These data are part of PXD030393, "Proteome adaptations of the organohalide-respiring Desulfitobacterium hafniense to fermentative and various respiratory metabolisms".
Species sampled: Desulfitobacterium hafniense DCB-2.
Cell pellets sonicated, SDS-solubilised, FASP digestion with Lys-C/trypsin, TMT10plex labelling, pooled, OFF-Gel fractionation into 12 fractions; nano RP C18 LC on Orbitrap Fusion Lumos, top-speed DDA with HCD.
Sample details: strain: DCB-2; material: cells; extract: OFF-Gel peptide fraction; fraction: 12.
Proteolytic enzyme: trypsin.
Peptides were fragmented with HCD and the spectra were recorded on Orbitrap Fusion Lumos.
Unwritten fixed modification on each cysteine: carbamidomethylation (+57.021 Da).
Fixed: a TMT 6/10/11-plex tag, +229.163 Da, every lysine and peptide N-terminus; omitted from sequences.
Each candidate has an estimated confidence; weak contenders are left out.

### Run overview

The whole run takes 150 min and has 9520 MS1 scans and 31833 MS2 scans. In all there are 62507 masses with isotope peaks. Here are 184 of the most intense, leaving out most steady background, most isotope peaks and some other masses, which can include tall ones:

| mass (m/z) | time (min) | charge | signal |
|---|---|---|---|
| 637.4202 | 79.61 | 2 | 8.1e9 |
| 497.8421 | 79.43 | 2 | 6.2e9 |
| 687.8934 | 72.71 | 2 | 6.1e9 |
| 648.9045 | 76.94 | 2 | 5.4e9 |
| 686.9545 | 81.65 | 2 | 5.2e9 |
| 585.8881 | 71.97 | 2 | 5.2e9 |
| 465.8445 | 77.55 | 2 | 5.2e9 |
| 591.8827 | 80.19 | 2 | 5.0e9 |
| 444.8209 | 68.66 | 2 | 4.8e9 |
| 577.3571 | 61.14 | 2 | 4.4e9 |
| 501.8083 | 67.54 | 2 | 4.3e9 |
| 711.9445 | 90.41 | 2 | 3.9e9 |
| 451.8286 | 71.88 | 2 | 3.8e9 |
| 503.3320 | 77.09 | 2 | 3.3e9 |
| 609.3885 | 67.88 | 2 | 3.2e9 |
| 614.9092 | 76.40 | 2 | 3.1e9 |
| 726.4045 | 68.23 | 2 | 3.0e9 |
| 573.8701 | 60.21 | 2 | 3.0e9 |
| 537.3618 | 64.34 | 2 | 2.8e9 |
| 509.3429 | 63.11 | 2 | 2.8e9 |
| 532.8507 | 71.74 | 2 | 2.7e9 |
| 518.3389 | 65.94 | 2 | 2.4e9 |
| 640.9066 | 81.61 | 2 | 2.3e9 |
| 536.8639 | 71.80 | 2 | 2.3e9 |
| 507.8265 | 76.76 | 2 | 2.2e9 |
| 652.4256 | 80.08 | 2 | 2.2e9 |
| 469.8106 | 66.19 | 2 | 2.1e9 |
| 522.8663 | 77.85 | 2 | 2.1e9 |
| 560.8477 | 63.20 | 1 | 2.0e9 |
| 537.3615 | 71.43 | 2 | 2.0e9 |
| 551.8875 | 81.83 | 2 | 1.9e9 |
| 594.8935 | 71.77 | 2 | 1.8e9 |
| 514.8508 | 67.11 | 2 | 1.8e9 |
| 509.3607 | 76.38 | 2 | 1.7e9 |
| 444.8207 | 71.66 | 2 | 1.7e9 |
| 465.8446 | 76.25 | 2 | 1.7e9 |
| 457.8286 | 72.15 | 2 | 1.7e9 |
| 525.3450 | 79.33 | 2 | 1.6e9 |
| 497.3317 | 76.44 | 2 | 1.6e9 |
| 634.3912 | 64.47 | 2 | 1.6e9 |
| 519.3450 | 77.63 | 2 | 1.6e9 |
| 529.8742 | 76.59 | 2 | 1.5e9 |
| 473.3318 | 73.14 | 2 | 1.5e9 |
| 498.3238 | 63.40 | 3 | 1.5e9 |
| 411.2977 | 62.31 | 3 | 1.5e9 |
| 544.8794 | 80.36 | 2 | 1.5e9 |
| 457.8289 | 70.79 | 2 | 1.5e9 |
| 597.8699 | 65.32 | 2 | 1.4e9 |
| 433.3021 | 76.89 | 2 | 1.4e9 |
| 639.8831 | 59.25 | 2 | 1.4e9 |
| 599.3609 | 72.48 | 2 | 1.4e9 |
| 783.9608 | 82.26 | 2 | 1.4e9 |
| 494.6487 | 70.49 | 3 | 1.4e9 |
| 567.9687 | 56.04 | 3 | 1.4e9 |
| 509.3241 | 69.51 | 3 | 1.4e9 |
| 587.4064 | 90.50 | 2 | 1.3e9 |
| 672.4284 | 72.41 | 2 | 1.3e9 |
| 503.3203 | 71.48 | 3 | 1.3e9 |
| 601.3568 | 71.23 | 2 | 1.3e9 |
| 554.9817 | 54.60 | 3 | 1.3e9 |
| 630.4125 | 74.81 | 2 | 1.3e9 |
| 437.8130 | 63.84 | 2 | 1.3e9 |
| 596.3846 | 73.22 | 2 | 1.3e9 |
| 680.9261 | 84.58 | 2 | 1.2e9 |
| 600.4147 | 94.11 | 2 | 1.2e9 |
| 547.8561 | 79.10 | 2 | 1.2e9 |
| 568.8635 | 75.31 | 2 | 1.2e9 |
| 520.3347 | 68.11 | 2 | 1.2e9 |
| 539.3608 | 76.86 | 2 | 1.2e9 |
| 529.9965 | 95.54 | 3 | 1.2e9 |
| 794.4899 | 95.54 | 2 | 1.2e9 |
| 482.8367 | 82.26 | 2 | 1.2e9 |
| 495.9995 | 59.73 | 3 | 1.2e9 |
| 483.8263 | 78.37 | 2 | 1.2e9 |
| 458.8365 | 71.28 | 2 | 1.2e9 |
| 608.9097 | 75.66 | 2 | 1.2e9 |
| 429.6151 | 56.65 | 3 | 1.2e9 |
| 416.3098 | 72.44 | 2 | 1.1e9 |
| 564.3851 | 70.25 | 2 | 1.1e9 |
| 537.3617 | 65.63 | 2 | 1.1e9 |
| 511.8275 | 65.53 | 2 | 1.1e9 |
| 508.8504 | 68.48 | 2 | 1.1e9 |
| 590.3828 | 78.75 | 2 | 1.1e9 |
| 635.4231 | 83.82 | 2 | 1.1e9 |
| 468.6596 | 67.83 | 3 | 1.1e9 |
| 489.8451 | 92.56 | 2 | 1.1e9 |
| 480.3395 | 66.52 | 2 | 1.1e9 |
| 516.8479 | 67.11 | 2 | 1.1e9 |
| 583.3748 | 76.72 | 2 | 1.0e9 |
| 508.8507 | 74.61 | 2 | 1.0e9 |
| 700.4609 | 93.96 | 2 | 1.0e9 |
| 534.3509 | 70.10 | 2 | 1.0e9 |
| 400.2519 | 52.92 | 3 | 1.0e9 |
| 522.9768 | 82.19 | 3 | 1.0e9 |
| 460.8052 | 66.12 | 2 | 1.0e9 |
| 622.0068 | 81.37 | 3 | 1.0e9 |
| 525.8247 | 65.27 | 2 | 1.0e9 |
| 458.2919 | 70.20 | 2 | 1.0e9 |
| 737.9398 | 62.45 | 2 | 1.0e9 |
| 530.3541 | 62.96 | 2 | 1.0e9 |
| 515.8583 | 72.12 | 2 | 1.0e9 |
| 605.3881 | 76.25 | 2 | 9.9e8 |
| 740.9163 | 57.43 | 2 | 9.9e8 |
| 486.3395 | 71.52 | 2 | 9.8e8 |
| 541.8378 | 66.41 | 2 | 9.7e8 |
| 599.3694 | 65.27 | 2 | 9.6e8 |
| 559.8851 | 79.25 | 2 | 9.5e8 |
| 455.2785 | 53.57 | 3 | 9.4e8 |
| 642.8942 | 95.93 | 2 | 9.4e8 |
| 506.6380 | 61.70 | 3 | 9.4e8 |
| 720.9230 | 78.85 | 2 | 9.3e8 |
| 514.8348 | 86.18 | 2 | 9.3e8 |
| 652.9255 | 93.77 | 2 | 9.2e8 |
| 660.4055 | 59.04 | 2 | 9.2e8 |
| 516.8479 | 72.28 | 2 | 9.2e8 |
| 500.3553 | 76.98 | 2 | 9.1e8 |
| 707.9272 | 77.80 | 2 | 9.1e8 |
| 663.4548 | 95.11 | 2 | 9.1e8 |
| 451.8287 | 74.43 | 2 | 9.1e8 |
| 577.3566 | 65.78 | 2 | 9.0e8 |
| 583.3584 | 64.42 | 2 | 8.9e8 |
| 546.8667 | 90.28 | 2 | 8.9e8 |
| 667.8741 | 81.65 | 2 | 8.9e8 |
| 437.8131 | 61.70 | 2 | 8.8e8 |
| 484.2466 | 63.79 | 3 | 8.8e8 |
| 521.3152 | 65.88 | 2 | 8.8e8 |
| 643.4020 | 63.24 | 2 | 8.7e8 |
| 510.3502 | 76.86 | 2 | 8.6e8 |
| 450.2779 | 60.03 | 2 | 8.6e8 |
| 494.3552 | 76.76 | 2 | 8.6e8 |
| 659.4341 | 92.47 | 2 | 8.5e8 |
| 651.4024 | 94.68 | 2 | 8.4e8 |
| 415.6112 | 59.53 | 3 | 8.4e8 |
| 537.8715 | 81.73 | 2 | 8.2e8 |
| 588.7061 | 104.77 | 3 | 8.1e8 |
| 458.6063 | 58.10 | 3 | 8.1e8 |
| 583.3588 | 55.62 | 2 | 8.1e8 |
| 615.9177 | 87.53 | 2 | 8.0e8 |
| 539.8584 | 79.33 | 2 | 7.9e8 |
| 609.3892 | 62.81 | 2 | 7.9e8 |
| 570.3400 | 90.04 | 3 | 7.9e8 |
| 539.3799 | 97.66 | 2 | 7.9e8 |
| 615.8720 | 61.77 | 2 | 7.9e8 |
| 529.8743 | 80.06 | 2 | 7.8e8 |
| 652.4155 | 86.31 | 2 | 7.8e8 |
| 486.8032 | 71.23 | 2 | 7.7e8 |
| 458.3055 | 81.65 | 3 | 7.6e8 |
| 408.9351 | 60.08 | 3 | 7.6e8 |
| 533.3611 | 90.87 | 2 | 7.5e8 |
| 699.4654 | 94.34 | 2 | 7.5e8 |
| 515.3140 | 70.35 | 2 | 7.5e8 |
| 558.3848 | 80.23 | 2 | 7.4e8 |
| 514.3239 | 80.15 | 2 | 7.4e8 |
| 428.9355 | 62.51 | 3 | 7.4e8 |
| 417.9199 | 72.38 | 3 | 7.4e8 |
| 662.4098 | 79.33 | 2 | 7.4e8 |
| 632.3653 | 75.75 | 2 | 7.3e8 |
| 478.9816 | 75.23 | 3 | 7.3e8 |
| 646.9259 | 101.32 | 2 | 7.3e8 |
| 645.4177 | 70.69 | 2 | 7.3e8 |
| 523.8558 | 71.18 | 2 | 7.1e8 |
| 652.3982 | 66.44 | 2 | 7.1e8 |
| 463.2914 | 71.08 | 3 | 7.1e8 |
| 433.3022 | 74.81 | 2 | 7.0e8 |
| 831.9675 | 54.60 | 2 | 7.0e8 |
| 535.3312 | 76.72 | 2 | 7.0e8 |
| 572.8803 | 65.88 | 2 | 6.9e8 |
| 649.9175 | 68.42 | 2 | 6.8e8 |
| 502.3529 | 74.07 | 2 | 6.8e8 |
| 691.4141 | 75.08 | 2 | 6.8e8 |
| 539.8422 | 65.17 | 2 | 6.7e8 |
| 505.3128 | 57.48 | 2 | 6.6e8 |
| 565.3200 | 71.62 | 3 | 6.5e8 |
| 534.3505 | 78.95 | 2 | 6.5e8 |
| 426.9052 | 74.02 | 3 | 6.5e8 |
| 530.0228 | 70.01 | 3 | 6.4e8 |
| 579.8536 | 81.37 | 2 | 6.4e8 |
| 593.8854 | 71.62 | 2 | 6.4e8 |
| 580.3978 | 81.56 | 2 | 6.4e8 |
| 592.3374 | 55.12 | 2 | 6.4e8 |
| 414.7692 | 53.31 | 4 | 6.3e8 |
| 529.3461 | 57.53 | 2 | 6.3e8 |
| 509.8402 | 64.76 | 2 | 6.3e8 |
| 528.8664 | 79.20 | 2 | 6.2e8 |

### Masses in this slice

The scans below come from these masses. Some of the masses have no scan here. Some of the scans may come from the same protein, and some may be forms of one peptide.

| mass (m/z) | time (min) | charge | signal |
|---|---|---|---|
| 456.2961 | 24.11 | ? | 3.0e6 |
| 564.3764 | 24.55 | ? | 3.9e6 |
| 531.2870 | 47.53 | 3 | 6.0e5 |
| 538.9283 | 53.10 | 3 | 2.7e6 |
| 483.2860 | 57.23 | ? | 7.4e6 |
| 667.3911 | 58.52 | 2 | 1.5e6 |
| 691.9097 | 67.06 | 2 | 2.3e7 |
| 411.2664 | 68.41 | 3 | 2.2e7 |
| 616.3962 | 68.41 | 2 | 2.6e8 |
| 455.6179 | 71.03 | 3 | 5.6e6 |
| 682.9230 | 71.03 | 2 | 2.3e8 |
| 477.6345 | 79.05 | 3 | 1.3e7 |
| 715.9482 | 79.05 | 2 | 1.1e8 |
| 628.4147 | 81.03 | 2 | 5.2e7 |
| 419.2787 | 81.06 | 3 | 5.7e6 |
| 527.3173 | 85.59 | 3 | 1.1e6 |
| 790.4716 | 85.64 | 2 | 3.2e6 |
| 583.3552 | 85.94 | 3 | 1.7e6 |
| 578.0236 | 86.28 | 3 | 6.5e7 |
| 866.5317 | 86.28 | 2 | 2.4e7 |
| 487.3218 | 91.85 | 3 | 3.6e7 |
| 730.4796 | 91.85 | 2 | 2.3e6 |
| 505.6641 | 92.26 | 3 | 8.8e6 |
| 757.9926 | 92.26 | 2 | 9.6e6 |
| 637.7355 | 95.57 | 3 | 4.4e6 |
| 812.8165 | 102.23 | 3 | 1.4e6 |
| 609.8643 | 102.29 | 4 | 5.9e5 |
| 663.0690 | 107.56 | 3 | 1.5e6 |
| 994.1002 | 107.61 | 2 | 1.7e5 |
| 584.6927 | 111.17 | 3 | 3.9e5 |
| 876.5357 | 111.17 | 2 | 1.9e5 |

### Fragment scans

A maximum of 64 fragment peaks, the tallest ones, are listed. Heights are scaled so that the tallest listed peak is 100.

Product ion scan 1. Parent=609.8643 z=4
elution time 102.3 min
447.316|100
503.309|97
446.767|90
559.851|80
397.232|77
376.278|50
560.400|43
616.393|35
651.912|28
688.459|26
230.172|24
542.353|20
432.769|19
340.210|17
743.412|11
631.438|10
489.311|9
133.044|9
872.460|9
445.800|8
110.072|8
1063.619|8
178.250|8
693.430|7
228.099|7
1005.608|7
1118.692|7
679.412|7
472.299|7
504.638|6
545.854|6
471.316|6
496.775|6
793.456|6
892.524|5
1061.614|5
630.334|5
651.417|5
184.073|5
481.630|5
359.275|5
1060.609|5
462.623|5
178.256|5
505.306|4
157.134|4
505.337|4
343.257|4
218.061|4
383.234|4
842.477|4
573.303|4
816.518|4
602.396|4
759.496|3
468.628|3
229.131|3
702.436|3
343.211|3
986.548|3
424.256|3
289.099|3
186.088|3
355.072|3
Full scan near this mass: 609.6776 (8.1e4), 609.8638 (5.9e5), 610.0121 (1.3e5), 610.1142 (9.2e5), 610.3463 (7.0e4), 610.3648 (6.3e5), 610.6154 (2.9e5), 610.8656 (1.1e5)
Assignments: y1 = 376.278; y2 = 447.316; y3 = 560.400; y4 = 631.438; y5 = 688.459; y6 = 759.496; y7 = 816.518; b3 = 471.316; b4 = 542.353; b5 = 679.412; b5^2+ = 340.210; b6 = 793.456; b6^2+ = 397.232; b7 = 892.524; b7^2+ = 446.767; b8 = 1005.608; b8^2+ = 503.309; b9 = 1118.692; b9^2+ = 559.851; b10^2+ = 616.393; b11^2+ = 651.912; b12^2+ = 702.436; b12-H2O^2+ = 693.430; a5 = 651.417; internal GAG = 186.088; internal GC = 218.061; internal CGA = 289.099; imm(H) = 110.072; imm(C(cam)) = 133.044; cleaved tag = 230.172
Peptide matches:
- GLAAHNVLLLATGCGAGALAK, 0.99
Protein: Carbon monoxide dehydrogenase (Dhaf_3792, B8FRP8)

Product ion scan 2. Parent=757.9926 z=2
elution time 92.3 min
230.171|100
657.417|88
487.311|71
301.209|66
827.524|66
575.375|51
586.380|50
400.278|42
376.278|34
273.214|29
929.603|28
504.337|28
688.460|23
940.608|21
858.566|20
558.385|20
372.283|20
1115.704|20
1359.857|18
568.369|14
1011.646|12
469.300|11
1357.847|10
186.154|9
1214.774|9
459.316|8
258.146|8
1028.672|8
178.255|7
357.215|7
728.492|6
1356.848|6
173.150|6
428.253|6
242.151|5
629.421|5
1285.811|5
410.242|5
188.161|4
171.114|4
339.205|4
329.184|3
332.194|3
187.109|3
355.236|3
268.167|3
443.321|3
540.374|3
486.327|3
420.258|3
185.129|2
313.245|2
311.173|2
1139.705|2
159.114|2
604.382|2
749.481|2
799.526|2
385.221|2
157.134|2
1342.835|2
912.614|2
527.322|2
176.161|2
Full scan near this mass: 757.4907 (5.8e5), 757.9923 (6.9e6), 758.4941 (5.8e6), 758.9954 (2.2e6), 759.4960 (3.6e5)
Assignments: y1 = 376.278; y2 = 504.337; y3 = 575.375; y4 = 688.460; y6 = 858.566; y7 = 929.603; y8 = 1028.672; y9 = 1115.704; y10 = 1214.774; b1 = 301.209; b2 = 400.278; b3 = 487.311; b4 = 586.380; b5 = 657.417; b7 = 827.524; b8 = 940.608; b9 = 1011.646; b10 = 1139.705; y2-H2O = 486.327; b3-H2O = 469.300; b4-H2O = 568.369; a1 = 273.214; a2 = 372.283; a3 = 459.316; a4 = 558.385; a5 = 629.421; a7 = 799.526; a8 = 912.614; prec-NH3^2+ = 749.481; internal AI-CO = 157.134; internal VS-CO = 159.114; internal VA = 171.114; internal AI = 185.129; internal VS = 187.109; internal AVA = 242.151; internal SVA = 258.146; internal AVAI = 355.236; internal VSVA = 357.215; cleaved tag = 230.171
Peptide matches:
- AVSVAVAIAQK, 0.99
Protein: Carbon monoxide dehydrogenase (Dhaf_3792, B8FRP8)

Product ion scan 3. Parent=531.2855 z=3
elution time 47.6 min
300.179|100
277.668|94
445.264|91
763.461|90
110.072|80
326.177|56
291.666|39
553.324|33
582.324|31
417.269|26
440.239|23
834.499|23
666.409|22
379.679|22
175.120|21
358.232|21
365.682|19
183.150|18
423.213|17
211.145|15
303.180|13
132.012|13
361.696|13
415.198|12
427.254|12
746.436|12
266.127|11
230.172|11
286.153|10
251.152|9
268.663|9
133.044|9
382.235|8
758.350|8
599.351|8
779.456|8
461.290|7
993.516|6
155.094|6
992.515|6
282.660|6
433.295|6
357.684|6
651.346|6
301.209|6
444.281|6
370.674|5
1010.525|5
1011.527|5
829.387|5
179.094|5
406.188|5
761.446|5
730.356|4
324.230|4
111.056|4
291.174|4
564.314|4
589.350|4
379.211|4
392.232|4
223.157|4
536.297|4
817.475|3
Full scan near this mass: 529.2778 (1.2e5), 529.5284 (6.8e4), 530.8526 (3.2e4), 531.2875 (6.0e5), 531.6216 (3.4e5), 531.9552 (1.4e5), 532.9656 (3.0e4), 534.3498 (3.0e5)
Assignments: y1 = 175.120; y2 = 303.180; y3 = 440.239; y4 = 553.324; y5 = 666.409; y6 = 763.461; y6^2+ = 382.235; y7 = 834.499; b1 = 301.209; b2 = 358.232; b3 = 445.264; b5 = 758.350; b5^2+ = 379.679; b6 = 829.387; b6^2+ = 415.198; y2-NH3 = 286.153; y3-NH3 = 423.213; y4-NH3 = 536.297; y6-NH3 = 746.436; y7-NH3 = 817.475; b3-H2O = 427.254; b5-H2O^2+ = 370.674; b6-H2O^2+ = 406.188; a3 = 417.269; a5 = 730.356; internal PL-CO = 183.150; internal PL = 211.145; internal LH-CO = 223.157; internal LH = 251.152; internal HQ = 266.127; internal PLL = 324.230; internal LHQ = 379.211; internal PLLH = 461.290; internal PLLHQ = 589.350; imm(H) = 110.072; imm(C(cam)) = 133.044; cleaved tag = 230.172
Peptide matches:
- AGSH[Oxidation]CAPLLHQR, 0.60
Protein: cysteine desulfurase (Dhaf_3910, B8FSD7), if the peptide is right

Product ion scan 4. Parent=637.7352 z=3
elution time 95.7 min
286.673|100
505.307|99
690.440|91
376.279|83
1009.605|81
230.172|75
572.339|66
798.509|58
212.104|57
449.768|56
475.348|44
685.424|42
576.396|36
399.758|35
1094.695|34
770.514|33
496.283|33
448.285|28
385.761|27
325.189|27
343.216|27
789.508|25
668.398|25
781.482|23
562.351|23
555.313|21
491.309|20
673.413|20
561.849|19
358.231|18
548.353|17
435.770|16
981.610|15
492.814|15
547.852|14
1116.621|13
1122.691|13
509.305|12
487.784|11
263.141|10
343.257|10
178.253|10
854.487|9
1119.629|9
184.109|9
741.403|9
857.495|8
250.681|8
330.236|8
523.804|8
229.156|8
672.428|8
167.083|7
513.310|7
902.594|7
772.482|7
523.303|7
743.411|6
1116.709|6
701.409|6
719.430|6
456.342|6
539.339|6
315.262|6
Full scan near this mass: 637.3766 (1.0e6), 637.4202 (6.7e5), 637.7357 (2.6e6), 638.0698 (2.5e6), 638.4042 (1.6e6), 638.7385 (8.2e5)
Assignments: y1 = 376.279; y2 = 475.348; y3 = 576.396; y4 = 690.440; y5 = 789.508; y6 = 902.594; b2^2+ = 229.156; b3 = 572.339; b3^2+ = 286.673; b4 = 685.424; b4^2+ = 343.216; b5 = 798.509; b5^2+ = 399.758; b6^2+ = 448.285; b7 = 1009.605; b7^2+ = 505.307; b8 = 1122.691; b8^2+ = 561.849; y4-H2O = 672.428; y4-NH3 = 673.413; y5-NH3 = 772.482; y11-NH3^2+ = 719.430; b3-NH3 = 555.313; b5-NH3 = 781.482; a5 = 770.514; a7 = 981.610; a8 = 1094.695; internal PN-CO = 184.109; internal PN = 212.104; internal IPN = 325.189; cleaved tag = 230.172; b8^2+ 13C = 562.351
Peptide matches:
- RADLIPNLVNTVK, 0.99
Protein: LemA family protein (Dhaf_0874, B8FX51)

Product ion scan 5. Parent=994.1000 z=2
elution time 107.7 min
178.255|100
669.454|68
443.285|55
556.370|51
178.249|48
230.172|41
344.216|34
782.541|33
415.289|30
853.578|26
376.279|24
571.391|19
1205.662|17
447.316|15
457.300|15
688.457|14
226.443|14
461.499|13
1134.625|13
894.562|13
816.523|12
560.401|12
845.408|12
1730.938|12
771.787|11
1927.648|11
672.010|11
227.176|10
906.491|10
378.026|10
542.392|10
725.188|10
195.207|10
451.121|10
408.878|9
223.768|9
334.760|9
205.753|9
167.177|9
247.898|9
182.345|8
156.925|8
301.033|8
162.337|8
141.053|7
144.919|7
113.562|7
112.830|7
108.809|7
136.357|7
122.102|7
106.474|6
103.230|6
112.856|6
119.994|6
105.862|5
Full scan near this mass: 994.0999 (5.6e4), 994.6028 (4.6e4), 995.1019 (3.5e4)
Relative to scan 1, this peptide measures about 449.24 Da lighter. The peaks in common include scan 1's y1, y2, y3, y5 and y7. Shifted by that mass: scan 1's b6 to 344.216 (b1 here), b7 to 443.285 (b2 here), b8 to 556.370 (b3 here), b9 to 669.454 (b4 here).
Assignments: y1 = 376.279; y2 = 447.316; y3 = 560.401; y5 = 688.457; y7 = 816.523; y10 = 1134.625; y11 = 1205.662; b1 = 344.216; b2 = 443.285; b3 = 556.370; b4 = 669.454; b5 = 782.541; b6 = 853.578; y3-H2O = 542.392; a2 = 415.289; internal LL = 227.176; cleaved tag = 230.172
Peptide matches:
- NVLLLATGCGAGALAK, 0.99
Protein: Carbon monoxide dehydrogenase (Dhaf_3792, B8FRP8)

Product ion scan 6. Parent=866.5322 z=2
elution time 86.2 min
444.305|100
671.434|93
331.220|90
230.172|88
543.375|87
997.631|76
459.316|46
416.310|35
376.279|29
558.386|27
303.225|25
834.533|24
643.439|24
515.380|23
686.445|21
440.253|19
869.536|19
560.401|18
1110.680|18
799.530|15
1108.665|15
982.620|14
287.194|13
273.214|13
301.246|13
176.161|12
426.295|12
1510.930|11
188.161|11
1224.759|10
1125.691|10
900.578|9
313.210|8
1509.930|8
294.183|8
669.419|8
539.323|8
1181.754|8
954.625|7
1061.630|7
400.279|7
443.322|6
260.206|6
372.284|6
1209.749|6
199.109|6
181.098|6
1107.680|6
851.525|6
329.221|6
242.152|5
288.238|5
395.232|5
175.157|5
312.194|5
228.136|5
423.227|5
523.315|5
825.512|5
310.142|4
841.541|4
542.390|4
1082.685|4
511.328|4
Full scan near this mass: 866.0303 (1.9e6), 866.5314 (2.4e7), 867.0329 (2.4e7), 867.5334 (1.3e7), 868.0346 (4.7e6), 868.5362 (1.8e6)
Assignments: y1 = 376.279; y2 = 523.315; y7 = 1061.630; b1 = 331.220; b2 = 444.305; b3 = 543.375; b4 = 671.434; b6 = 869.536; b7 = 982.620; b8 = 1110.680; b9 = 1209.749; y2-CH4SO = 459.316; y3-CH4SO = 558.386; y4-CH4SO = 686.445; y5-CH4SO = 799.530; y6-CH4SO = 900.578; y7-CH4SO = 997.631; y8-CH4SO = 1125.691; y9-CH4SO = 1224.759; b2-H2O = 426.295; b6-H2O = 851.525; a1 = 303.225; a2 = 416.310; a3 = 515.380; a4 = 643.439; a6 = 841.541; a7 = 954.625; a8 = 1082.685; a9 = 1181.754; prec-CH4SO^2+ = 834.533; internal PT-H2O = 181.098; internal PT = 199.109; internal VQ = 228.136; internal LQ = 242.152; internal PTL-H2O = 294.183; internal PTL = 312.194; internal QPTL = 440.253; internal PTLQV = 539.323; cleaved tag = 230.172
Peptide matches:
- TIVQPTLQVM[Oxidation]K, 0.99
Protein: Phosphoribosylamine--glycine ligase (purD, B8FP07)

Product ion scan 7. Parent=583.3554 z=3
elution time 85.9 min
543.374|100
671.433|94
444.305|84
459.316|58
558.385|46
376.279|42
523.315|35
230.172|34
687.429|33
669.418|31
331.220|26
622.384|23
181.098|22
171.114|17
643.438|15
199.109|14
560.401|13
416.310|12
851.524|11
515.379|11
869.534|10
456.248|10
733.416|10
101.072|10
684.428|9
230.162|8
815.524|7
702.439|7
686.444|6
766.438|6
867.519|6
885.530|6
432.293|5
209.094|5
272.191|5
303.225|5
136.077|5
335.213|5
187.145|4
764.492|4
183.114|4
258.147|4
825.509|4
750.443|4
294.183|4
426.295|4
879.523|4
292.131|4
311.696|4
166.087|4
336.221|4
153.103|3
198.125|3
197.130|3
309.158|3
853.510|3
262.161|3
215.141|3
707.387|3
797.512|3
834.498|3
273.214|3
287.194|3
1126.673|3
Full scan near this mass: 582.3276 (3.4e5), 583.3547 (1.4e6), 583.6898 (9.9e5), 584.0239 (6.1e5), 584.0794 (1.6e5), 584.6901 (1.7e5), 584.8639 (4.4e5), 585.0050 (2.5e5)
Against scan 6, the neutral mass is about 15.99 Da heavier. Recurring here: that scan's b1, b2, b3, b4, y1 and y2. Moved by the same mass: that scan's b6 to 885.530, b8 to 1126.673.
Assignments: y1 = 376.279; y2 = 523.315; y2^2+ = 262.161; y3 = 622.384; y3^2+ = 311.696; y4 = 750.443; b1 = 331.220; b2 = 444.305; b3 = 543.374; b4 = 671.433; b6 = 885.530; b8 = 1126.673; y2-CH4SO = 459.316; y2-CH4SO^2+ = 230.162; y3-CH4SO = 558.385; y4-CH4SO = 686.444; y4-NH3 = 733.416; b2-H2O = 426.295; b6-H2O = 867.519; a1 = 303.225; a2 = 416.310; a3 = 515.379; a4 = 643.438; internal TL-CO = 187.145; internal TL-H2O = 197.130; internal TL = 215.141; internal QP[Oxidation]TL = 456.248; imm(Q) = 101.072; cleaved tag = 230.172
Peptide matches:
- TIVQP[Oxidation]TLQVM[Oxidation]K, 0.60
Protein: Phosphoribosylamine--glycine ligase (purD, B8FP07), if the peptide is right

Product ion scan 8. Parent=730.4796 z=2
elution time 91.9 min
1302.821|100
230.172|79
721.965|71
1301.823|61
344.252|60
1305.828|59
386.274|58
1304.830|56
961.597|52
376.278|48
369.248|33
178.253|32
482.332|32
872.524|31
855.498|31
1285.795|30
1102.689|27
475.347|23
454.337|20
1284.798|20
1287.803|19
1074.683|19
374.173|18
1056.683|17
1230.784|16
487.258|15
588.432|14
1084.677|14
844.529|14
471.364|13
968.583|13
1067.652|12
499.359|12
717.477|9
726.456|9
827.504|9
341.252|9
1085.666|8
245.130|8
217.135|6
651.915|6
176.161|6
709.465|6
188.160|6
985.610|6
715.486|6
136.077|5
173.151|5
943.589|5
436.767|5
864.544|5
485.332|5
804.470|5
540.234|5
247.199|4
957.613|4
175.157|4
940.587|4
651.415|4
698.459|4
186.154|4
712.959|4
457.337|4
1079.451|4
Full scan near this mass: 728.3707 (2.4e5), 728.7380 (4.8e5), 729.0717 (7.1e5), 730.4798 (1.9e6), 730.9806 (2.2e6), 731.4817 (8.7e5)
Assignments: y1 = 376.278; y2 = 475.347; y3 = 588.432; y4 = 717.477; y5 = 864.544; y6 = 961.597; y7 = 1074.683; b1 = 386.274; b2 = 499.359; b5 = 872.524; b5^2+ = 436.767; b6 = 985.610; b7 = 1084.677; y2-H2O = 457.337; y6-H2O = 943.589; b2-NH3 = 482.332; b4-NH3 = 726.456; b5-NH3 = 855.498; b6-NH3 = 968.583; b7-NH3 = 1067.652; a2 = 471.364; a5 = 844.529; a6 = 957.613; a7 = 1056.683; prec-NH3^2+ = 721.965; internal PFE = 374.173; internal LPFE = 487.258; cleaved tag = 230.172
Peptide matches:
- RLPFEIVK, 0.99
Protein: cysteine desulfurase (Dhaf_3910, B8FSD7)

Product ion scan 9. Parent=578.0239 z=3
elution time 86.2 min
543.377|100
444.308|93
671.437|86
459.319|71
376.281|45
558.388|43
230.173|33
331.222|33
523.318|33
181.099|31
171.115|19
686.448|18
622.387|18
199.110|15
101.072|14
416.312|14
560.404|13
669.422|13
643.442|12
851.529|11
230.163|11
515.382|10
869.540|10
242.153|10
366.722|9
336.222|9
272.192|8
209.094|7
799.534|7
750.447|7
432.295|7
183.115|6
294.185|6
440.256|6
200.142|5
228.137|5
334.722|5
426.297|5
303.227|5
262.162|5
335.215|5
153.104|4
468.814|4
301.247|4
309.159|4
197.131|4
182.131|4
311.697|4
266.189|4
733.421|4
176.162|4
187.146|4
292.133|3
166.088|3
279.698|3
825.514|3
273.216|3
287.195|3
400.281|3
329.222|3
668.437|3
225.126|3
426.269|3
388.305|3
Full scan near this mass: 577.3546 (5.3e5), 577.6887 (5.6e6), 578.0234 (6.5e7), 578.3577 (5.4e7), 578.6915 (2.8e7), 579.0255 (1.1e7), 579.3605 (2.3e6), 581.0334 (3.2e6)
Same neutral mass as scan 6, at another charge and at about the same time. Recurring here: scan 6's b1, b2, b3, b4, b6, y1 and y2.
Assignments: y1 = 376.281; y2 = 523.318; y2^2+ = 262.162; y3 = 622.387; y3^2+ = 311.697; y4 = 750.447; b1 = 331.222; b2 = 444.308; b3 = 543.377; b4 = 671.437; b6 = 869.540; y2-CH4SO = 459.319; y2-CH4SO^2+ = 230.163; y3-CH4SO = 558.388; y3-CH4SO^2+ = 279.698; y4-CH4SO = 686.448; y4-NH3 = 733.421; y5-CH4SO = 799.534; b2-H2O = 426.297; b6-H2O = 851.529; a1 = 303.227; a2 = 416.312; a3 = 515.382; a4 = 643.442; internal PT-CO = 171.115; internal PT-H2O = 181.099; internal PT = 199.110; internal VQ-CO = 200.142; internal VQ = 228.137; internal LQ = 242.153; internal QPTL = 440.256; imm(Q) = 101.072; cleaved tag = 230.173
Peptide matches:
- TIVQPTLQVM[Oxidation]K, 0.99
Protein: Phosphoribosylamine--glycine ligase (purD, B8FP07)

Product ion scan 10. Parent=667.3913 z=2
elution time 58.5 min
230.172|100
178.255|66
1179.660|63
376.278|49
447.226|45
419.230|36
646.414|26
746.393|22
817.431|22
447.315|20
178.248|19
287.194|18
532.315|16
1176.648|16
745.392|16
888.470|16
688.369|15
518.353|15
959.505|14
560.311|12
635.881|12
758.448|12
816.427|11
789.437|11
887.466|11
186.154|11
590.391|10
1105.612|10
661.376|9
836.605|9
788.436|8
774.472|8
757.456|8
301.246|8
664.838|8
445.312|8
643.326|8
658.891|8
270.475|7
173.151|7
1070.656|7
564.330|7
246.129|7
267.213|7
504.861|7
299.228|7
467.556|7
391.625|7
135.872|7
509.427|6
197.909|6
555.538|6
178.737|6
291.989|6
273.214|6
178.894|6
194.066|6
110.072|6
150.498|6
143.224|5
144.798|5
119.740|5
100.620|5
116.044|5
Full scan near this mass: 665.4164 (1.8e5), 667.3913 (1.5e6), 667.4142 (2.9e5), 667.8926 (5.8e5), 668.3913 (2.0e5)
Assignments: y1 = 376.278; y2 = 447.315; y3 = 518.353; y5 = 646.414; y6 = 774.472; b1 = 287.194; b2 = 447.226; b3 = 560.311; b4 = 688.369; b5 = 745.392; b6 = 816.427; b7 = 887.466; a2 = 419.230; a3 = 532.315; a6 = 788.436; cleaved tag = 230.172
Peptide matches:
- GCIQGAAAK, 0.99
Protein: NMT1/THI5 like domain protein (Dhaf_1920, B8FR45)

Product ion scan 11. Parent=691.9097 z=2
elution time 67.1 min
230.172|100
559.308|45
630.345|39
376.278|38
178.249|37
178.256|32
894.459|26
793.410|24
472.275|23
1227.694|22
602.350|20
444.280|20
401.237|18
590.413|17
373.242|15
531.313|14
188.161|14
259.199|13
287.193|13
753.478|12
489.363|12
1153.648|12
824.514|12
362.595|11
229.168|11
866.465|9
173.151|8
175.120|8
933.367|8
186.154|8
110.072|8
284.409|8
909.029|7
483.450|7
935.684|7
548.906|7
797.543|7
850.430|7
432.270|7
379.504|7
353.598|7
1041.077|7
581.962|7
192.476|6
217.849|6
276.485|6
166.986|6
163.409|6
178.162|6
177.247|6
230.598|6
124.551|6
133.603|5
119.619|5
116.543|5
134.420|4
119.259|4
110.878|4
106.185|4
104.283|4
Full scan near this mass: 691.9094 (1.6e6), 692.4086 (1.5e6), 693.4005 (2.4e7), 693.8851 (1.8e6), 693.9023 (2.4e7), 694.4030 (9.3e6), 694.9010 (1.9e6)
Assignments: y1 = 376.278; y2 = 489.363; y3 = 590.413; y4 = 753.478; y5 = 824.514; b1 = 287.193; b2 = 401.237; b3 = 472.275; b4 = 559.308; b5 = 630.345; b6 = 793.410; b7 = 894.459; a1 = 259.199; a2 = 373.242; a3 = 444.280; a4 = 531.313; a5 = 602.350; a7 = 866.465; cleaved tag = 230.172
Peptide matches:
- GNASAYTIK, 0.99
Protein: Carbon monoxide dehydrogenase (Dhaf_3792, B8FRP8)

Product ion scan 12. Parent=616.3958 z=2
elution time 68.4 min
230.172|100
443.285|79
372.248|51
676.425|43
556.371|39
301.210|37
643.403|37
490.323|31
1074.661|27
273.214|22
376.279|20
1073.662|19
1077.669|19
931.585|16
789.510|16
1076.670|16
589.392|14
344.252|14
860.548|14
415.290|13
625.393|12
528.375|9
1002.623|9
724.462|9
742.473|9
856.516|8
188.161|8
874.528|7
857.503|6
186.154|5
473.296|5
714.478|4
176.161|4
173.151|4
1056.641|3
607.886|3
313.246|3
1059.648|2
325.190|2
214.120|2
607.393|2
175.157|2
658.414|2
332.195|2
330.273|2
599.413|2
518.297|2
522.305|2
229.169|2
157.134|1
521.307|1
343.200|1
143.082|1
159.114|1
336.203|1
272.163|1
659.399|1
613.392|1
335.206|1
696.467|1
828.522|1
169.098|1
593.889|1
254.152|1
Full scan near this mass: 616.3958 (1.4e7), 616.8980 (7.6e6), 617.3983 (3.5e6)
Assignments: y1 = 376.279; y2 = 490.323; y3 = 589.392; y4 = 676.425; y5 = 789.510; y6 = 860.548; y7 = 931.585; b1 = 301.210; b2 = 372.248; b3 = 443.285; b4 = 556.371; b5 = 643.403; b6 = 742.473; b7 = 856.516; y2-NH3 = 473.296; y4-H2O = 658.414; y4-NH3 = 659.399; b5-H2O = 625.393; b6-H2O = 724.462; a1 = 273.214; a2 = 344.252; a3 = 415.290; a4 = 528.375; a6 = 714.478; a7 = 828.522; prec-H2O^2+ = 607.393; prec-NH3^2+ = 607.886; internal AA = 143.082; internal VN = 214.120; internal AIS-H2O = 254.152; internal AIS = 272.163; internal AAIS = 343.200; cleaved tag = 230.172
Peptide matches:
- AAAISVNK, 0.99
Protein: Short-chain dehydrogenase/reductase SDR (Dhaf_3341, B8G2K9)

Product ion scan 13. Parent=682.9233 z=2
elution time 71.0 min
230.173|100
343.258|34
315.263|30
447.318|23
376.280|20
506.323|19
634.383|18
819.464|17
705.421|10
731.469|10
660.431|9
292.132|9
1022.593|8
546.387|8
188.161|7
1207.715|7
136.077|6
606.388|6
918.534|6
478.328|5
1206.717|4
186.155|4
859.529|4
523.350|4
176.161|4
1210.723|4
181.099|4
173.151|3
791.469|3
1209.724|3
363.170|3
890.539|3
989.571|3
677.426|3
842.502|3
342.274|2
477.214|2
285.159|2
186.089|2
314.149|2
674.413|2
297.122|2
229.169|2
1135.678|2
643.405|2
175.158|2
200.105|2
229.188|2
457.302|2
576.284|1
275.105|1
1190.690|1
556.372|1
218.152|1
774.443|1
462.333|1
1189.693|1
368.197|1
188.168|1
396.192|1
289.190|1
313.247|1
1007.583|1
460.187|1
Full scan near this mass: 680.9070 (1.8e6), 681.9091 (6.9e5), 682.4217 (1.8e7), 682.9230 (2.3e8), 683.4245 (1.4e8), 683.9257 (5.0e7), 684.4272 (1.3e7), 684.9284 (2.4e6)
Assignments: y1 = 376.280; y2 = 447.318; y3 = 546.387; y4 = 660.431; y5 = 731.469; y6 = 859.529; y7 = 1022.593; b1 = 343.258; b2 = 506.323; b3 = 634.383; b4 = 705.421; b5 = 819.464; b6 = 918.534; b7 = 989.571; y4-NH3 = 643.405; y6-NH3 = 842.502; a1 = 315.263; a2 = 478.328; a3 = 606.388; a4 = 677.426; a5 = 791.469; a6 = 890.539; prec-NH3^2+ = 674.413; internal AN = 186.089; internal QA = 200.105; internal ANV = 285.159; internal YQ = 292.132; internal QAN = 314.149; internal YQA = 363.170; internal YQAN = 477.214; imm(Y) = 136.077; cleaved tag = 230.173
Peptide matches:
- IYQANVAK, 0.99
Protein: Short-chain dehydrogenase/reductase SDR (Dhaf_3341, B8G2K9)

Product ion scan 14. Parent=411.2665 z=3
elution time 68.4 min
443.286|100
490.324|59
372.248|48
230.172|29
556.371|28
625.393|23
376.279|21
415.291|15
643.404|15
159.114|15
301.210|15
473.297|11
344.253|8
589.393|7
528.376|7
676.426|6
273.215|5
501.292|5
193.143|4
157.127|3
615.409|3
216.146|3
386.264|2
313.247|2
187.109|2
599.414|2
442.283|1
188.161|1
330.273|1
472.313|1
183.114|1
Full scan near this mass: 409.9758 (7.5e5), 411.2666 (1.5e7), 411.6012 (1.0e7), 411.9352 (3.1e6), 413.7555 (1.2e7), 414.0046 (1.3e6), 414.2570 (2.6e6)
Same neutral mass as scan 12, in a different charge state and at about the same time. Recurring here: that scan's b2, b3, b4, b5, y1, y2, y3 and y4.
Assignments: y1 = 376.279; y2 = 490.324; y3 = 589.393; y4 = 676.426; b1 = 301.210; b2 = 372.248; b3 = 443.286; b4 = 556.371; b5 = 643.404; y2-H2O = 472.313; y2-NH3 = 473.297; b5-H2O = 625.393; a1 = 273.215; a2 = 344.253; a3 = 415.291; a4 = 528.376; a5 = 615.409; internal SV-CO = 159.114; internal SV = 187.109; cleaved tag = 230.172
Peptide matches:
- AAAISVNK, 0.99
Protein: Short-chain dehydrogenase/reductase SDR (Dhaf_3341, B8G2K9)

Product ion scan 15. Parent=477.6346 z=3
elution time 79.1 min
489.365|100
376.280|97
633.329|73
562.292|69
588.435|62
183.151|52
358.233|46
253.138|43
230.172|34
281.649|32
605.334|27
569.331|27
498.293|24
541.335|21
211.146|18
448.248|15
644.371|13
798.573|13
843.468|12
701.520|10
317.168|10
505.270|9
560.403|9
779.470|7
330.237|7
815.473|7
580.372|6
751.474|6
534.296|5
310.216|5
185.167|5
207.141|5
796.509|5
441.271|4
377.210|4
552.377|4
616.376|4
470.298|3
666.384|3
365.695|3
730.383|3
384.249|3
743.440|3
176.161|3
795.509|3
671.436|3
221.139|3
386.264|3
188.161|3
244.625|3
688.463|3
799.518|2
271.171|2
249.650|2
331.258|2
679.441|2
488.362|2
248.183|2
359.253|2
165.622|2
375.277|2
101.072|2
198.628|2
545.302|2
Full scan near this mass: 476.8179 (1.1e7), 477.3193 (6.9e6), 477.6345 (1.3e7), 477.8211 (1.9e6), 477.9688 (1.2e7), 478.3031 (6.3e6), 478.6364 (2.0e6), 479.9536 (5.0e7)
Assignments: y1 = 376.280; y2 = 489.365; y3 = 588.435; y4 = 701.520; y5 = 798.573; b1 = 358.233; b2 = 505.270; b3 = 562.292; b4 = 633.329; b5 = 730.383; b6 = 843.468; y1-NH3 = 359.253; b2-CH4SO = 441.271; b3-CH4SO = 498.293; b4-CH4SO = 569.331; b5-CH4SO = 666.384; b6-CH4SO = 779.470; a1 = 330.237; a3 = 534.296; a4 = 605.334; a6 = 815.473; internal PI-CO = 183.151; internal PI = 211.146; internal PIV = 310.216; imm(Q) = 101.072; cleaved tag = 230.172
Peptide matches:
- QM[Oxidation]GAPIVLK, 0.99
Protein: Phosphoribosylamine--glycine ligase (purD, B8FP07)

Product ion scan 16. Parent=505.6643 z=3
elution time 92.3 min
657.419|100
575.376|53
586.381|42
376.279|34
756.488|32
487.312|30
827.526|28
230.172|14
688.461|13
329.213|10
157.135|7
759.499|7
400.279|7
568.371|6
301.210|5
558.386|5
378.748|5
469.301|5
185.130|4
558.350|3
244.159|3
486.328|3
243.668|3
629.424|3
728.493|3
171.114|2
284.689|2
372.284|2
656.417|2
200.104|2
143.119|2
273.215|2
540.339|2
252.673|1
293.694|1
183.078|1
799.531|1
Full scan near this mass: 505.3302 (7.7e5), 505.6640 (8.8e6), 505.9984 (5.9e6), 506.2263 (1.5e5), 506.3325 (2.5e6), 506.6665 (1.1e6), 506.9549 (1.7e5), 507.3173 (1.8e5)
Same neutral mass as scan 2, in a different charge state and at about the same time. Shared peaks include that scan's b2, b3, b4, b5, b7, y1, y3 and y4.
Assignments: y1 = 376.279; y2^2+ = 252.673; y3 = 575.376; y4 = 688.461; y5 = 759.499; b1 = 301.210; b2 = 400.279; b3 = 487.312; b4 = 586.381; b5 = 657.419; b6 = 756.488; b7 = 827.526; y2-H2O = 486.328; y2-NH3^2+ = 244.159; b3-H2O = 469.301; b4-H2O = 568.371; a1 = 273.215; a2 = 372.284; a4 = 558.386; a5 = 629.424; a6 = 728.493; a7 = 799.531; internal VA-CO = 143.119; internal AI-CO = 157.135; internal VA = 171.114; internal AI = 185.130; internal AQ = 200.104; cleaved tag = 230.172
Peptide matches:
- AVSVAVAIAQK, 0.99
Protein: Carbon monoxide dehydrogenase (Dhaf_3792, B8FRP8)

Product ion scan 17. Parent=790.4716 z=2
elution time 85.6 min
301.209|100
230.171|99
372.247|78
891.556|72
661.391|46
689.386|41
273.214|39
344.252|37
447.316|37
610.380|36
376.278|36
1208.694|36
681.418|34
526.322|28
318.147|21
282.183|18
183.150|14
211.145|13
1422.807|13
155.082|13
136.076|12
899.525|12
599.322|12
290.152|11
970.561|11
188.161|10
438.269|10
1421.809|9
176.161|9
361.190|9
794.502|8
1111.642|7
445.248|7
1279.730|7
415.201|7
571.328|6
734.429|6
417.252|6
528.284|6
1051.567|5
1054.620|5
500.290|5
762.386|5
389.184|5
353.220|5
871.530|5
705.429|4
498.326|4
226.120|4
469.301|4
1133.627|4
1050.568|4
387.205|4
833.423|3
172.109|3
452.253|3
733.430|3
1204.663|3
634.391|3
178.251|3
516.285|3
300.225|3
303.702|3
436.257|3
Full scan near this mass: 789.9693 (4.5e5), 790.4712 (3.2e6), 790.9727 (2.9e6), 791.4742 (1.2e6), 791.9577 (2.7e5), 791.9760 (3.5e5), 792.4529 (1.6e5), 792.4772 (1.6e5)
Assignments: y1 = 376.278; y2 = 447.316; y3 = 610.380; y4 = 681.418; y5 = 794.502; y6 = 891.556; y7 = 1054.620; y8 = 1111.642; y9 = 1208.694; y10 = 1279.730; b1 = 301.209; b2 = 372.247; b3 = 469.301; b4 = 526.322; b5 = 689.386; b7 = 899.525; b8 = 970.561; b9 = 1133.627; b10 = 1204.663; a1 = 273.214; a2 = 344.252; a4 = 498.326; a5 = 661.391; a7 = 871.530; internal PG = 155.082; internal PL-CO = 183.150; internal PL = 211.145; internal APG = 226.120; internal PLA = 282.183; internal PGY = 318.147; internal APGY = 389.184; internal PGYP = 415.201; internal YPLA = 445.248; internal PLAYA = 516.285; internal PGYPL = 528.284; internal PGYPLA = 599.322; imm(Y) = 136.076; cleaved tag = 230.171
Peptide matches:
- AAPGYPLAYAK, 0.99
Protein: Phosphoribosylamine--glycine ligase (purD, B8FP07)

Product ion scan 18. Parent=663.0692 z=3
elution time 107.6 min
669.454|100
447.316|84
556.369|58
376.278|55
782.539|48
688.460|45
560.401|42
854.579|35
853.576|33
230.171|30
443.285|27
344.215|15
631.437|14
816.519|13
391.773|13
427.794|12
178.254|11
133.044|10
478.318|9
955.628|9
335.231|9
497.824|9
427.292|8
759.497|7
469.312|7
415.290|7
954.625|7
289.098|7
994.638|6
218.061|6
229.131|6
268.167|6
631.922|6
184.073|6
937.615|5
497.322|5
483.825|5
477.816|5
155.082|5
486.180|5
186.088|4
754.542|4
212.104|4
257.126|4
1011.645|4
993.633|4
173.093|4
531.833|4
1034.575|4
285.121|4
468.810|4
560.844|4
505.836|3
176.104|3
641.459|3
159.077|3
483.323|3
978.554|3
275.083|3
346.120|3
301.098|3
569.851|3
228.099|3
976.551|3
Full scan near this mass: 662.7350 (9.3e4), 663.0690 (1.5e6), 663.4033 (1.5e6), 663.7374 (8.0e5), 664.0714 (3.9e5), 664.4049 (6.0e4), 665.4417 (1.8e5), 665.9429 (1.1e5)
Same neutral mass as scan 5, at another charge and at about the same time. Shared peaks include scan 5's b4, b5, b6, y1, y2, y3, y5 and y7.
Assignments: y1 = 376.278; y2 = 447.316; y3 = 560.401; y4 = 631.437; y5 = 688.460; y6 = 759.497; y7 = 816.519; y8 = 976.551; b1 = 344.215; b2 = 443.285; b3 = 556.369; b4 = 669.454; b5 = 782.539; b6 = 853.576; b7 = 954.625; b8 = 1011.645; b8-H2O = 993.633; a2 = 415.290; a4 = 641.459; a5 = 754.542; internal AT-H2O = 155.082; internal TG = 159.077; internal AT = 173.093; internal GAG = 186.088; internal GC = 218.061; internal GAGA = 257.126; internal GCG = 275.083; internal CGA = 289.098; internal GCGA = 346.120; imm(C(cam)) = 133.044; cleaved tag = 230.171; b6 13C = 854.579
Peptide matches:
- NVLLLATGCGAGALAK, 0.99
Protein: Carbon monoxide dehydrogenase (Dhaf_3792, B8FRP8)

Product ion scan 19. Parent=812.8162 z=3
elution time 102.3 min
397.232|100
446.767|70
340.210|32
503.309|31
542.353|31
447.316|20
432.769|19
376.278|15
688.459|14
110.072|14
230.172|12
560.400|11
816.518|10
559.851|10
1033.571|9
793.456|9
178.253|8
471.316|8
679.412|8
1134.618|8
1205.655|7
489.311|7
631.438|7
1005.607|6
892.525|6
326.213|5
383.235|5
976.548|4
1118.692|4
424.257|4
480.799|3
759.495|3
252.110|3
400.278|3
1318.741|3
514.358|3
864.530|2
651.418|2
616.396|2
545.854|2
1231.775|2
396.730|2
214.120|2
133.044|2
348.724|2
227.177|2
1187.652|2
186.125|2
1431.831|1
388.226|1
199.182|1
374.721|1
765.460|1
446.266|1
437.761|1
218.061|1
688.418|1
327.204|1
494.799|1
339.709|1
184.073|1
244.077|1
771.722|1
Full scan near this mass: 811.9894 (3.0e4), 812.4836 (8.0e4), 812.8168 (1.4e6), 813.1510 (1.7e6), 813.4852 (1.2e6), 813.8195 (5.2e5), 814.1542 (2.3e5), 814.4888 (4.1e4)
The same neutral mass as scan 1, in a different charge state and at about the same time. The peaks in common include scan 1's b10^2+, y1, y2, y3, y4, y5, y6 and y7.
Assignments: y1 = 376.278; y2 = 447.316; y3 = 560.400; y4 = 631.438; y5 = 688.459; y6 = 759.495; y7 = 816.518; y8 = 976.548; y9 = 1033.571; y10 = 1134.618; y11 = 1205.655; y12 = 1318.741; y13 = 1431.831; b2 = 400.278; b3 = 471.316; b4 = 542.353; b5 = 679.412; b5^2+ = 340.210; b6 = 793.456; b6^2+ = 397.232; b7 = 892.525; b7^2+ = 446.767; b8 = 1005.607; b8^2+ = 503.309; b9 = 1118.692; b9^2+ = 559.851; b10 = 1231.775; b10^2+ = 616.396; y11-H2O = 1187.652; b6-H2O^2+ = 388.226; b7-H2O^2+ = 437.761; b8-NH3^2+ = 494.799; a4 = 514.358; a5 = 651.418; a6 = 765.460; a7 = 864.530; internal NV-CO = 186.125; internal LL-CO = 199.182; internal NV = 214.120; internal GC = 218.061; internal LL = 227.177; internal HN = 252.110; internal NVL = 327.204; imm(H) = 110.072; imm(C(cam)) = 133.044; cleaved tag = 230.172
Peptide matches:
- GLAAHNVLLLATGCGAGALAK, 0.99
Protein: Carbon monoxide dehydrogenase (Dhaf_3792, B8FRP8)

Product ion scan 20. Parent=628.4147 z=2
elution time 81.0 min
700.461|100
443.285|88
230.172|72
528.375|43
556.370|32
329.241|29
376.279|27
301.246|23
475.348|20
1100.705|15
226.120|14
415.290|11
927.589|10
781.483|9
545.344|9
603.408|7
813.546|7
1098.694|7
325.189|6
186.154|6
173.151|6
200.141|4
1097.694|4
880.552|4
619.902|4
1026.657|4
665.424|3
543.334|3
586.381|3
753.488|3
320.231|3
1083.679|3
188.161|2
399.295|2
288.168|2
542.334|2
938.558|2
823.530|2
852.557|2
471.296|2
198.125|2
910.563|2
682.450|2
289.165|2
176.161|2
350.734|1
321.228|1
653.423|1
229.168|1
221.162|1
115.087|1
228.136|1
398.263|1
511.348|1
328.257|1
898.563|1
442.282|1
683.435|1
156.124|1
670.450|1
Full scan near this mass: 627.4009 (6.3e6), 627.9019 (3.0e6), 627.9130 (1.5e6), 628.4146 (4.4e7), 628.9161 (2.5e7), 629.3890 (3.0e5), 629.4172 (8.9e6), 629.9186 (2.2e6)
Assignments: y1 = 376.279; y2 = 475.348; y3 = 603.408; y4 = 700.461; y4^2+ = 350.734; y5 = 813.546; y6 = 927.589; b1 = 329.241; b2 = 443.285; b3 = 556.370; b4 = 653.423; b5 = 781.483; b6 = 880.552; y3-NH3 = 586.381; y4-H2O = 682.450; y4-NH3 = 683.435; y6-NH3 = 910.563; a1 = 301.246; a2 = 415.290; a3 = 528.375; a5 = 753.488; a6 = 852.557; prec-NH3^2+ = 619.902; internal PQ-CO = 198.125; internal NI-CO = 200.141; internal PQ = 226.120; internal NI = 228.136; internal NIP = 325.189; cleaved tag = 230.172
Peptide matches:
- VNIPQVK, 0.99
Protein: Carbon monoxide dehydrogenase (Dhaf_3792, B8FRP8)

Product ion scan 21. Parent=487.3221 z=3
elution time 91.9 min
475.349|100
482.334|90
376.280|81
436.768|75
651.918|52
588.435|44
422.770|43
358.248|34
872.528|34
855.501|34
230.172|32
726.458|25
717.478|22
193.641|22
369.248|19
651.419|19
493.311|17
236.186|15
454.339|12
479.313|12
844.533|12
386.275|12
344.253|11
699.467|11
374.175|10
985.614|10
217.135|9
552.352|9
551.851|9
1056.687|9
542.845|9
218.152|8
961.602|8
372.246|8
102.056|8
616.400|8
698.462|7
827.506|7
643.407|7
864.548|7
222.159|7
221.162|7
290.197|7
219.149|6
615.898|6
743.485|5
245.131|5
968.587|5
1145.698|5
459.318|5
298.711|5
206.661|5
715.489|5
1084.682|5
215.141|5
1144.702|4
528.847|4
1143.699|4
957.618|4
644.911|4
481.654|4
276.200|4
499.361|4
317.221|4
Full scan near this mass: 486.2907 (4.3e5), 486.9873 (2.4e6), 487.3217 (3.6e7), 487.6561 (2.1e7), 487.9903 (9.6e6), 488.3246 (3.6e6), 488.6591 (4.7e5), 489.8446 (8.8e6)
Same neutral mass as scan 8, in a different charge state and at about the same time. Recurring here: scan 8's b6, b7, y1, y2, y3, y4, y5 and y6.
Assignments: y1 = 376.280; y2 = 475.349; y3 = 588.435; y4 = 717.478; y5 = 864.548; y6 = 961.602; b1 = 386.275; b1^2+ = 193.641; b2 = 499.361; b3^2+ = 298.711; b4 = 743.485; b4^2+ = 372.246; b5 = 872.528; b5^2+ = 436.768; b6 = 985.614; b6^2+ = 493.311; b7 = 1084.682; b7^2+ = 542.845; y4-H2O = 699.467; y7-H2O^2+ = 528.847; b2-NH3 = 482.334; b3-NH3^2+ = 290.197; b4-NH3 = 726.458; b5-NH3 = 855.501; b6-NH3 = 968.587; a4 = 715.489; a5 = 844.533; a6 = 957.618; a7 = 1056.687; internal PF-CO = 217.135; internal PF = 245.131; internal PFE = 374.175; imm(E) = 102.056; cleaved tag = 230.172
Peptide matches:
- RLPFEIVK, 0.99
Protein: cysteine desulfurase (Dhaf_3910, B8FSD7)

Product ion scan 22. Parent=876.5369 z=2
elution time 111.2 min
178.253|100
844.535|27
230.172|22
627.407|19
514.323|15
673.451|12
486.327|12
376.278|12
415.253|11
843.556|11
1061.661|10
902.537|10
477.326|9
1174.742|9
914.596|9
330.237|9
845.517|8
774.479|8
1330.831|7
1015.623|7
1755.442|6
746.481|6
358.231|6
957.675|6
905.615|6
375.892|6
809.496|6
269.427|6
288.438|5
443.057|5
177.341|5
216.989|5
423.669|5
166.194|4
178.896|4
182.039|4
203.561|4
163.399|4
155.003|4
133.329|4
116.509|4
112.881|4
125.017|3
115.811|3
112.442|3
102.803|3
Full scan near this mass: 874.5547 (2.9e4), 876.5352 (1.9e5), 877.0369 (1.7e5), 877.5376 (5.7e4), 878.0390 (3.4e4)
Assignments: y1 = 376.278; y2 = 477.326; b1 = 358.231; b2 = 415.253; b3 = 514.323; b4 = 627.407; b5 = 774.479; b6 = 845.517; b7 = 902.537; b8 = 1015.623; y4-CH4SO = 673.451; y6-CH4SO = 843.556; y7-CH4SO = 914.596; y8-CH4SO = 1061.661; y9-CH4SO = 1174.742; a1 = 330.237; a3 = 486.327; a5 = 746.481; prec-CH4SO^2+ = 844.535; cleaved tag = 230.172
Peptide matches:
- QGVLFAGLM[Oxidation]LTK, 0.99
Protein: Phosphoribosylamine--glycine ligase (purD, B8FP07)

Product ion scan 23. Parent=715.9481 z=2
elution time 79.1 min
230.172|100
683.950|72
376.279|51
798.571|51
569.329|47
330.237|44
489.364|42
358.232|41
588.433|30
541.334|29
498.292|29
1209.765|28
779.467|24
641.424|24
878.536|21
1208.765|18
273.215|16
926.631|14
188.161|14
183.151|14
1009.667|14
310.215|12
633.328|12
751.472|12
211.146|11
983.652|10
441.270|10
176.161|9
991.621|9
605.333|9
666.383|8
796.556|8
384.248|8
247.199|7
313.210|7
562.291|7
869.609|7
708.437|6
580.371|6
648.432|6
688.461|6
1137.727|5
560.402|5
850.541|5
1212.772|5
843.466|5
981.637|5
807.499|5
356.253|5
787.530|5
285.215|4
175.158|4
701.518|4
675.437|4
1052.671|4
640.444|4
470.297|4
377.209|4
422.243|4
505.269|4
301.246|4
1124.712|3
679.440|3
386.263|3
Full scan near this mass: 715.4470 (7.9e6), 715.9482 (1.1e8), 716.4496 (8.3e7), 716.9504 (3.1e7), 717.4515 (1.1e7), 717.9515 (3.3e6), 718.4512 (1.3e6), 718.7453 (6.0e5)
The same neutral mass as scan 15, in a different charge state and at about the same time. Recurring here: that scan's b3, b4, b6, y1, y2, y3, y4 and y5.
Assignments: y1 = 376.279; y2 = 489.364; y3 = 588.433; y4 = 701.518; y5 = 798.571; y6 = 869.609; y7 = 926.631; b1 = 358.232; b2 = 505.269; b3 = 562.291; b4 = 633.328; b6 = 843.466; y8-CH4SO = 1009.667; b2-CH4SO = 441.270; b3-CH4SO = 498.292; b4-CH4SO = 569.329; b5-CH4SO = 666.383; b6-CH4SO = 779.467; b7-CH4SO = 878.536; b8-CH4SO = 991.621; a1 = 330.237; a4 = 605.333; prec-CH4SO^2+ = 683.950; internal PIV = 310.215; cleaved tag = 230.172
Peptide matches:
- QM[Oxidation]GAPIVLK, 0.99
Protein: Phosphoribosylamine--glycine ligase (purD, B8FP07)

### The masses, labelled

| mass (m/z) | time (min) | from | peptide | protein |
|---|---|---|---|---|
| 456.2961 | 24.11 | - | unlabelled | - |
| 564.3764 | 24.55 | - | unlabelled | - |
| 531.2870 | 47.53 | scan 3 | AGSH[Oxidation]CAPLLHQR (uncertain) | cysteine desulfurase (B8FSD7), if the peptide is right |
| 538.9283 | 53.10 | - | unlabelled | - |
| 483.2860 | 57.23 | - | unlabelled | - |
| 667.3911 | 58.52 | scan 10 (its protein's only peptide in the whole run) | GCIQGAAAK | NMT1/THI5 like domain protein (B8FR45) (rests on one peptide) |
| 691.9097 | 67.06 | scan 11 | GNASAYTIK | Carbon monoxide dehydrogenase (B8FRP8) |
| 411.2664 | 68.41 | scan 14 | AAAISVNK | Short-chain dehydrogenase/reductase SDR (B8G2K9) |
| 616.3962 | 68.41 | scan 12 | AAAISVNK | Short-chain dehydrogenase/reductase SDR (B8G2K9) |
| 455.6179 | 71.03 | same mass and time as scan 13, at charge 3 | IYQANVAK | Short-chain dehydrogenase/reductase SDR (B8G2K9) |
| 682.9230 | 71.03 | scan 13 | IYQANVAK | Short-chain dehydrogenase/reductase SDR (B8G2K9) |
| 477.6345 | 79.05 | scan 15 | QM[Oxidation]GAPIVLK | purD |
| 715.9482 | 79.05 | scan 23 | QM[Oxidation]GAPIVLK | purD |
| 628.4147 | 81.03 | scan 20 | VNIPQVK | Carbon monoxide dehydrogenase (B8FRP8) |
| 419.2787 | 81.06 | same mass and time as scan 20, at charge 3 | VNIPQVK | Carbon monoxide dehydrogenase (B8FRP8) |
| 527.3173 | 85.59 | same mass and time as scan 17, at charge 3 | AAPGYPLAYAK | purD |
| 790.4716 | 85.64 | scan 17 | AAPGYPLAYAK | purD |
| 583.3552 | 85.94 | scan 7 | TIVQP[Oxidation]TLQVM[Oxidation]K (uncertain) | purD, if the peptide is right |
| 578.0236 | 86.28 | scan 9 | TIVQPTLQVM[Oxidation]K | purD |
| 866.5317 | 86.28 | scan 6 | TIVQPTLQVM[Oxidation]K | purD |
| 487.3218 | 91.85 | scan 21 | RLPFEIVK | cysteine desulfurase (B8FSD7) |
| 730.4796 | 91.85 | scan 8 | RLPFEIVK | cysteine desulfurase (B8FSD7) |
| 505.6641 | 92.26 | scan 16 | AVSVAVAIAQK | Carbon monoxide dehydrogenase (B8FRP8) |
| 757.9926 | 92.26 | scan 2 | AVSVAVAIAQK | Carbon monoxide dehydrogenase (B8FRP8) |
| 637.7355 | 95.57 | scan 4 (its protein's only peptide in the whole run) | RADLIPNLVNTVK | LemA family protein (B8FX51) (rests on one peptide) |
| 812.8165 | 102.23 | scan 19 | GLAAHNVLLLATGCGAGALAK | Carbon monoxide dehydrogenase (B8FRP8) |
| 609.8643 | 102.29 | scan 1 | GLAAHNVLLLATGCGAGALAK | Carbon monoxide dehydrogenase (B8FRP8) |
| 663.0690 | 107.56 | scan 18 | NVLLLATGCGAGALAK | Carbon monoxide dehydrogenase (B8FRP8) |
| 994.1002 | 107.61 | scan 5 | NVLLLATGCGAGALAK | Carbon monoxide dehydrogenase (B8FRP8) |
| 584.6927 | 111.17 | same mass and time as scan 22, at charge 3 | QGVLFAGLM[Oxidation]LTK | purD |
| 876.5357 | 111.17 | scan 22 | QGVLFAGLM[Oxidation]LTK | purD |

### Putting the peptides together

- Scans 1, 2, 5, 11, 16, 18, 19 and 20: 5 peptides of Carbon monoxide dehydrogenase (Dhaf_3792, B8FRP8). These scans cover residues 108-116, 395-401, 464-484 and 533-543 of its 635 residues.
- Scans 6, 9, 15, 17, 22 and 23: 4 peptides of Phosphoribosylamine--glycine ligase (purD, B8FP07). These scans cover residues 135-143, 247-257, 264-275 and 333-343 of its 419 residues. Scan 7 may belong here too.
- Scans 12, 13 and 14: 2 peptides of Short-chain dehydrogenase/reductase SDR (Dhaf_3341, B8G2K9). These scans cover residues 58-65 and 161-168 of its 245 residues.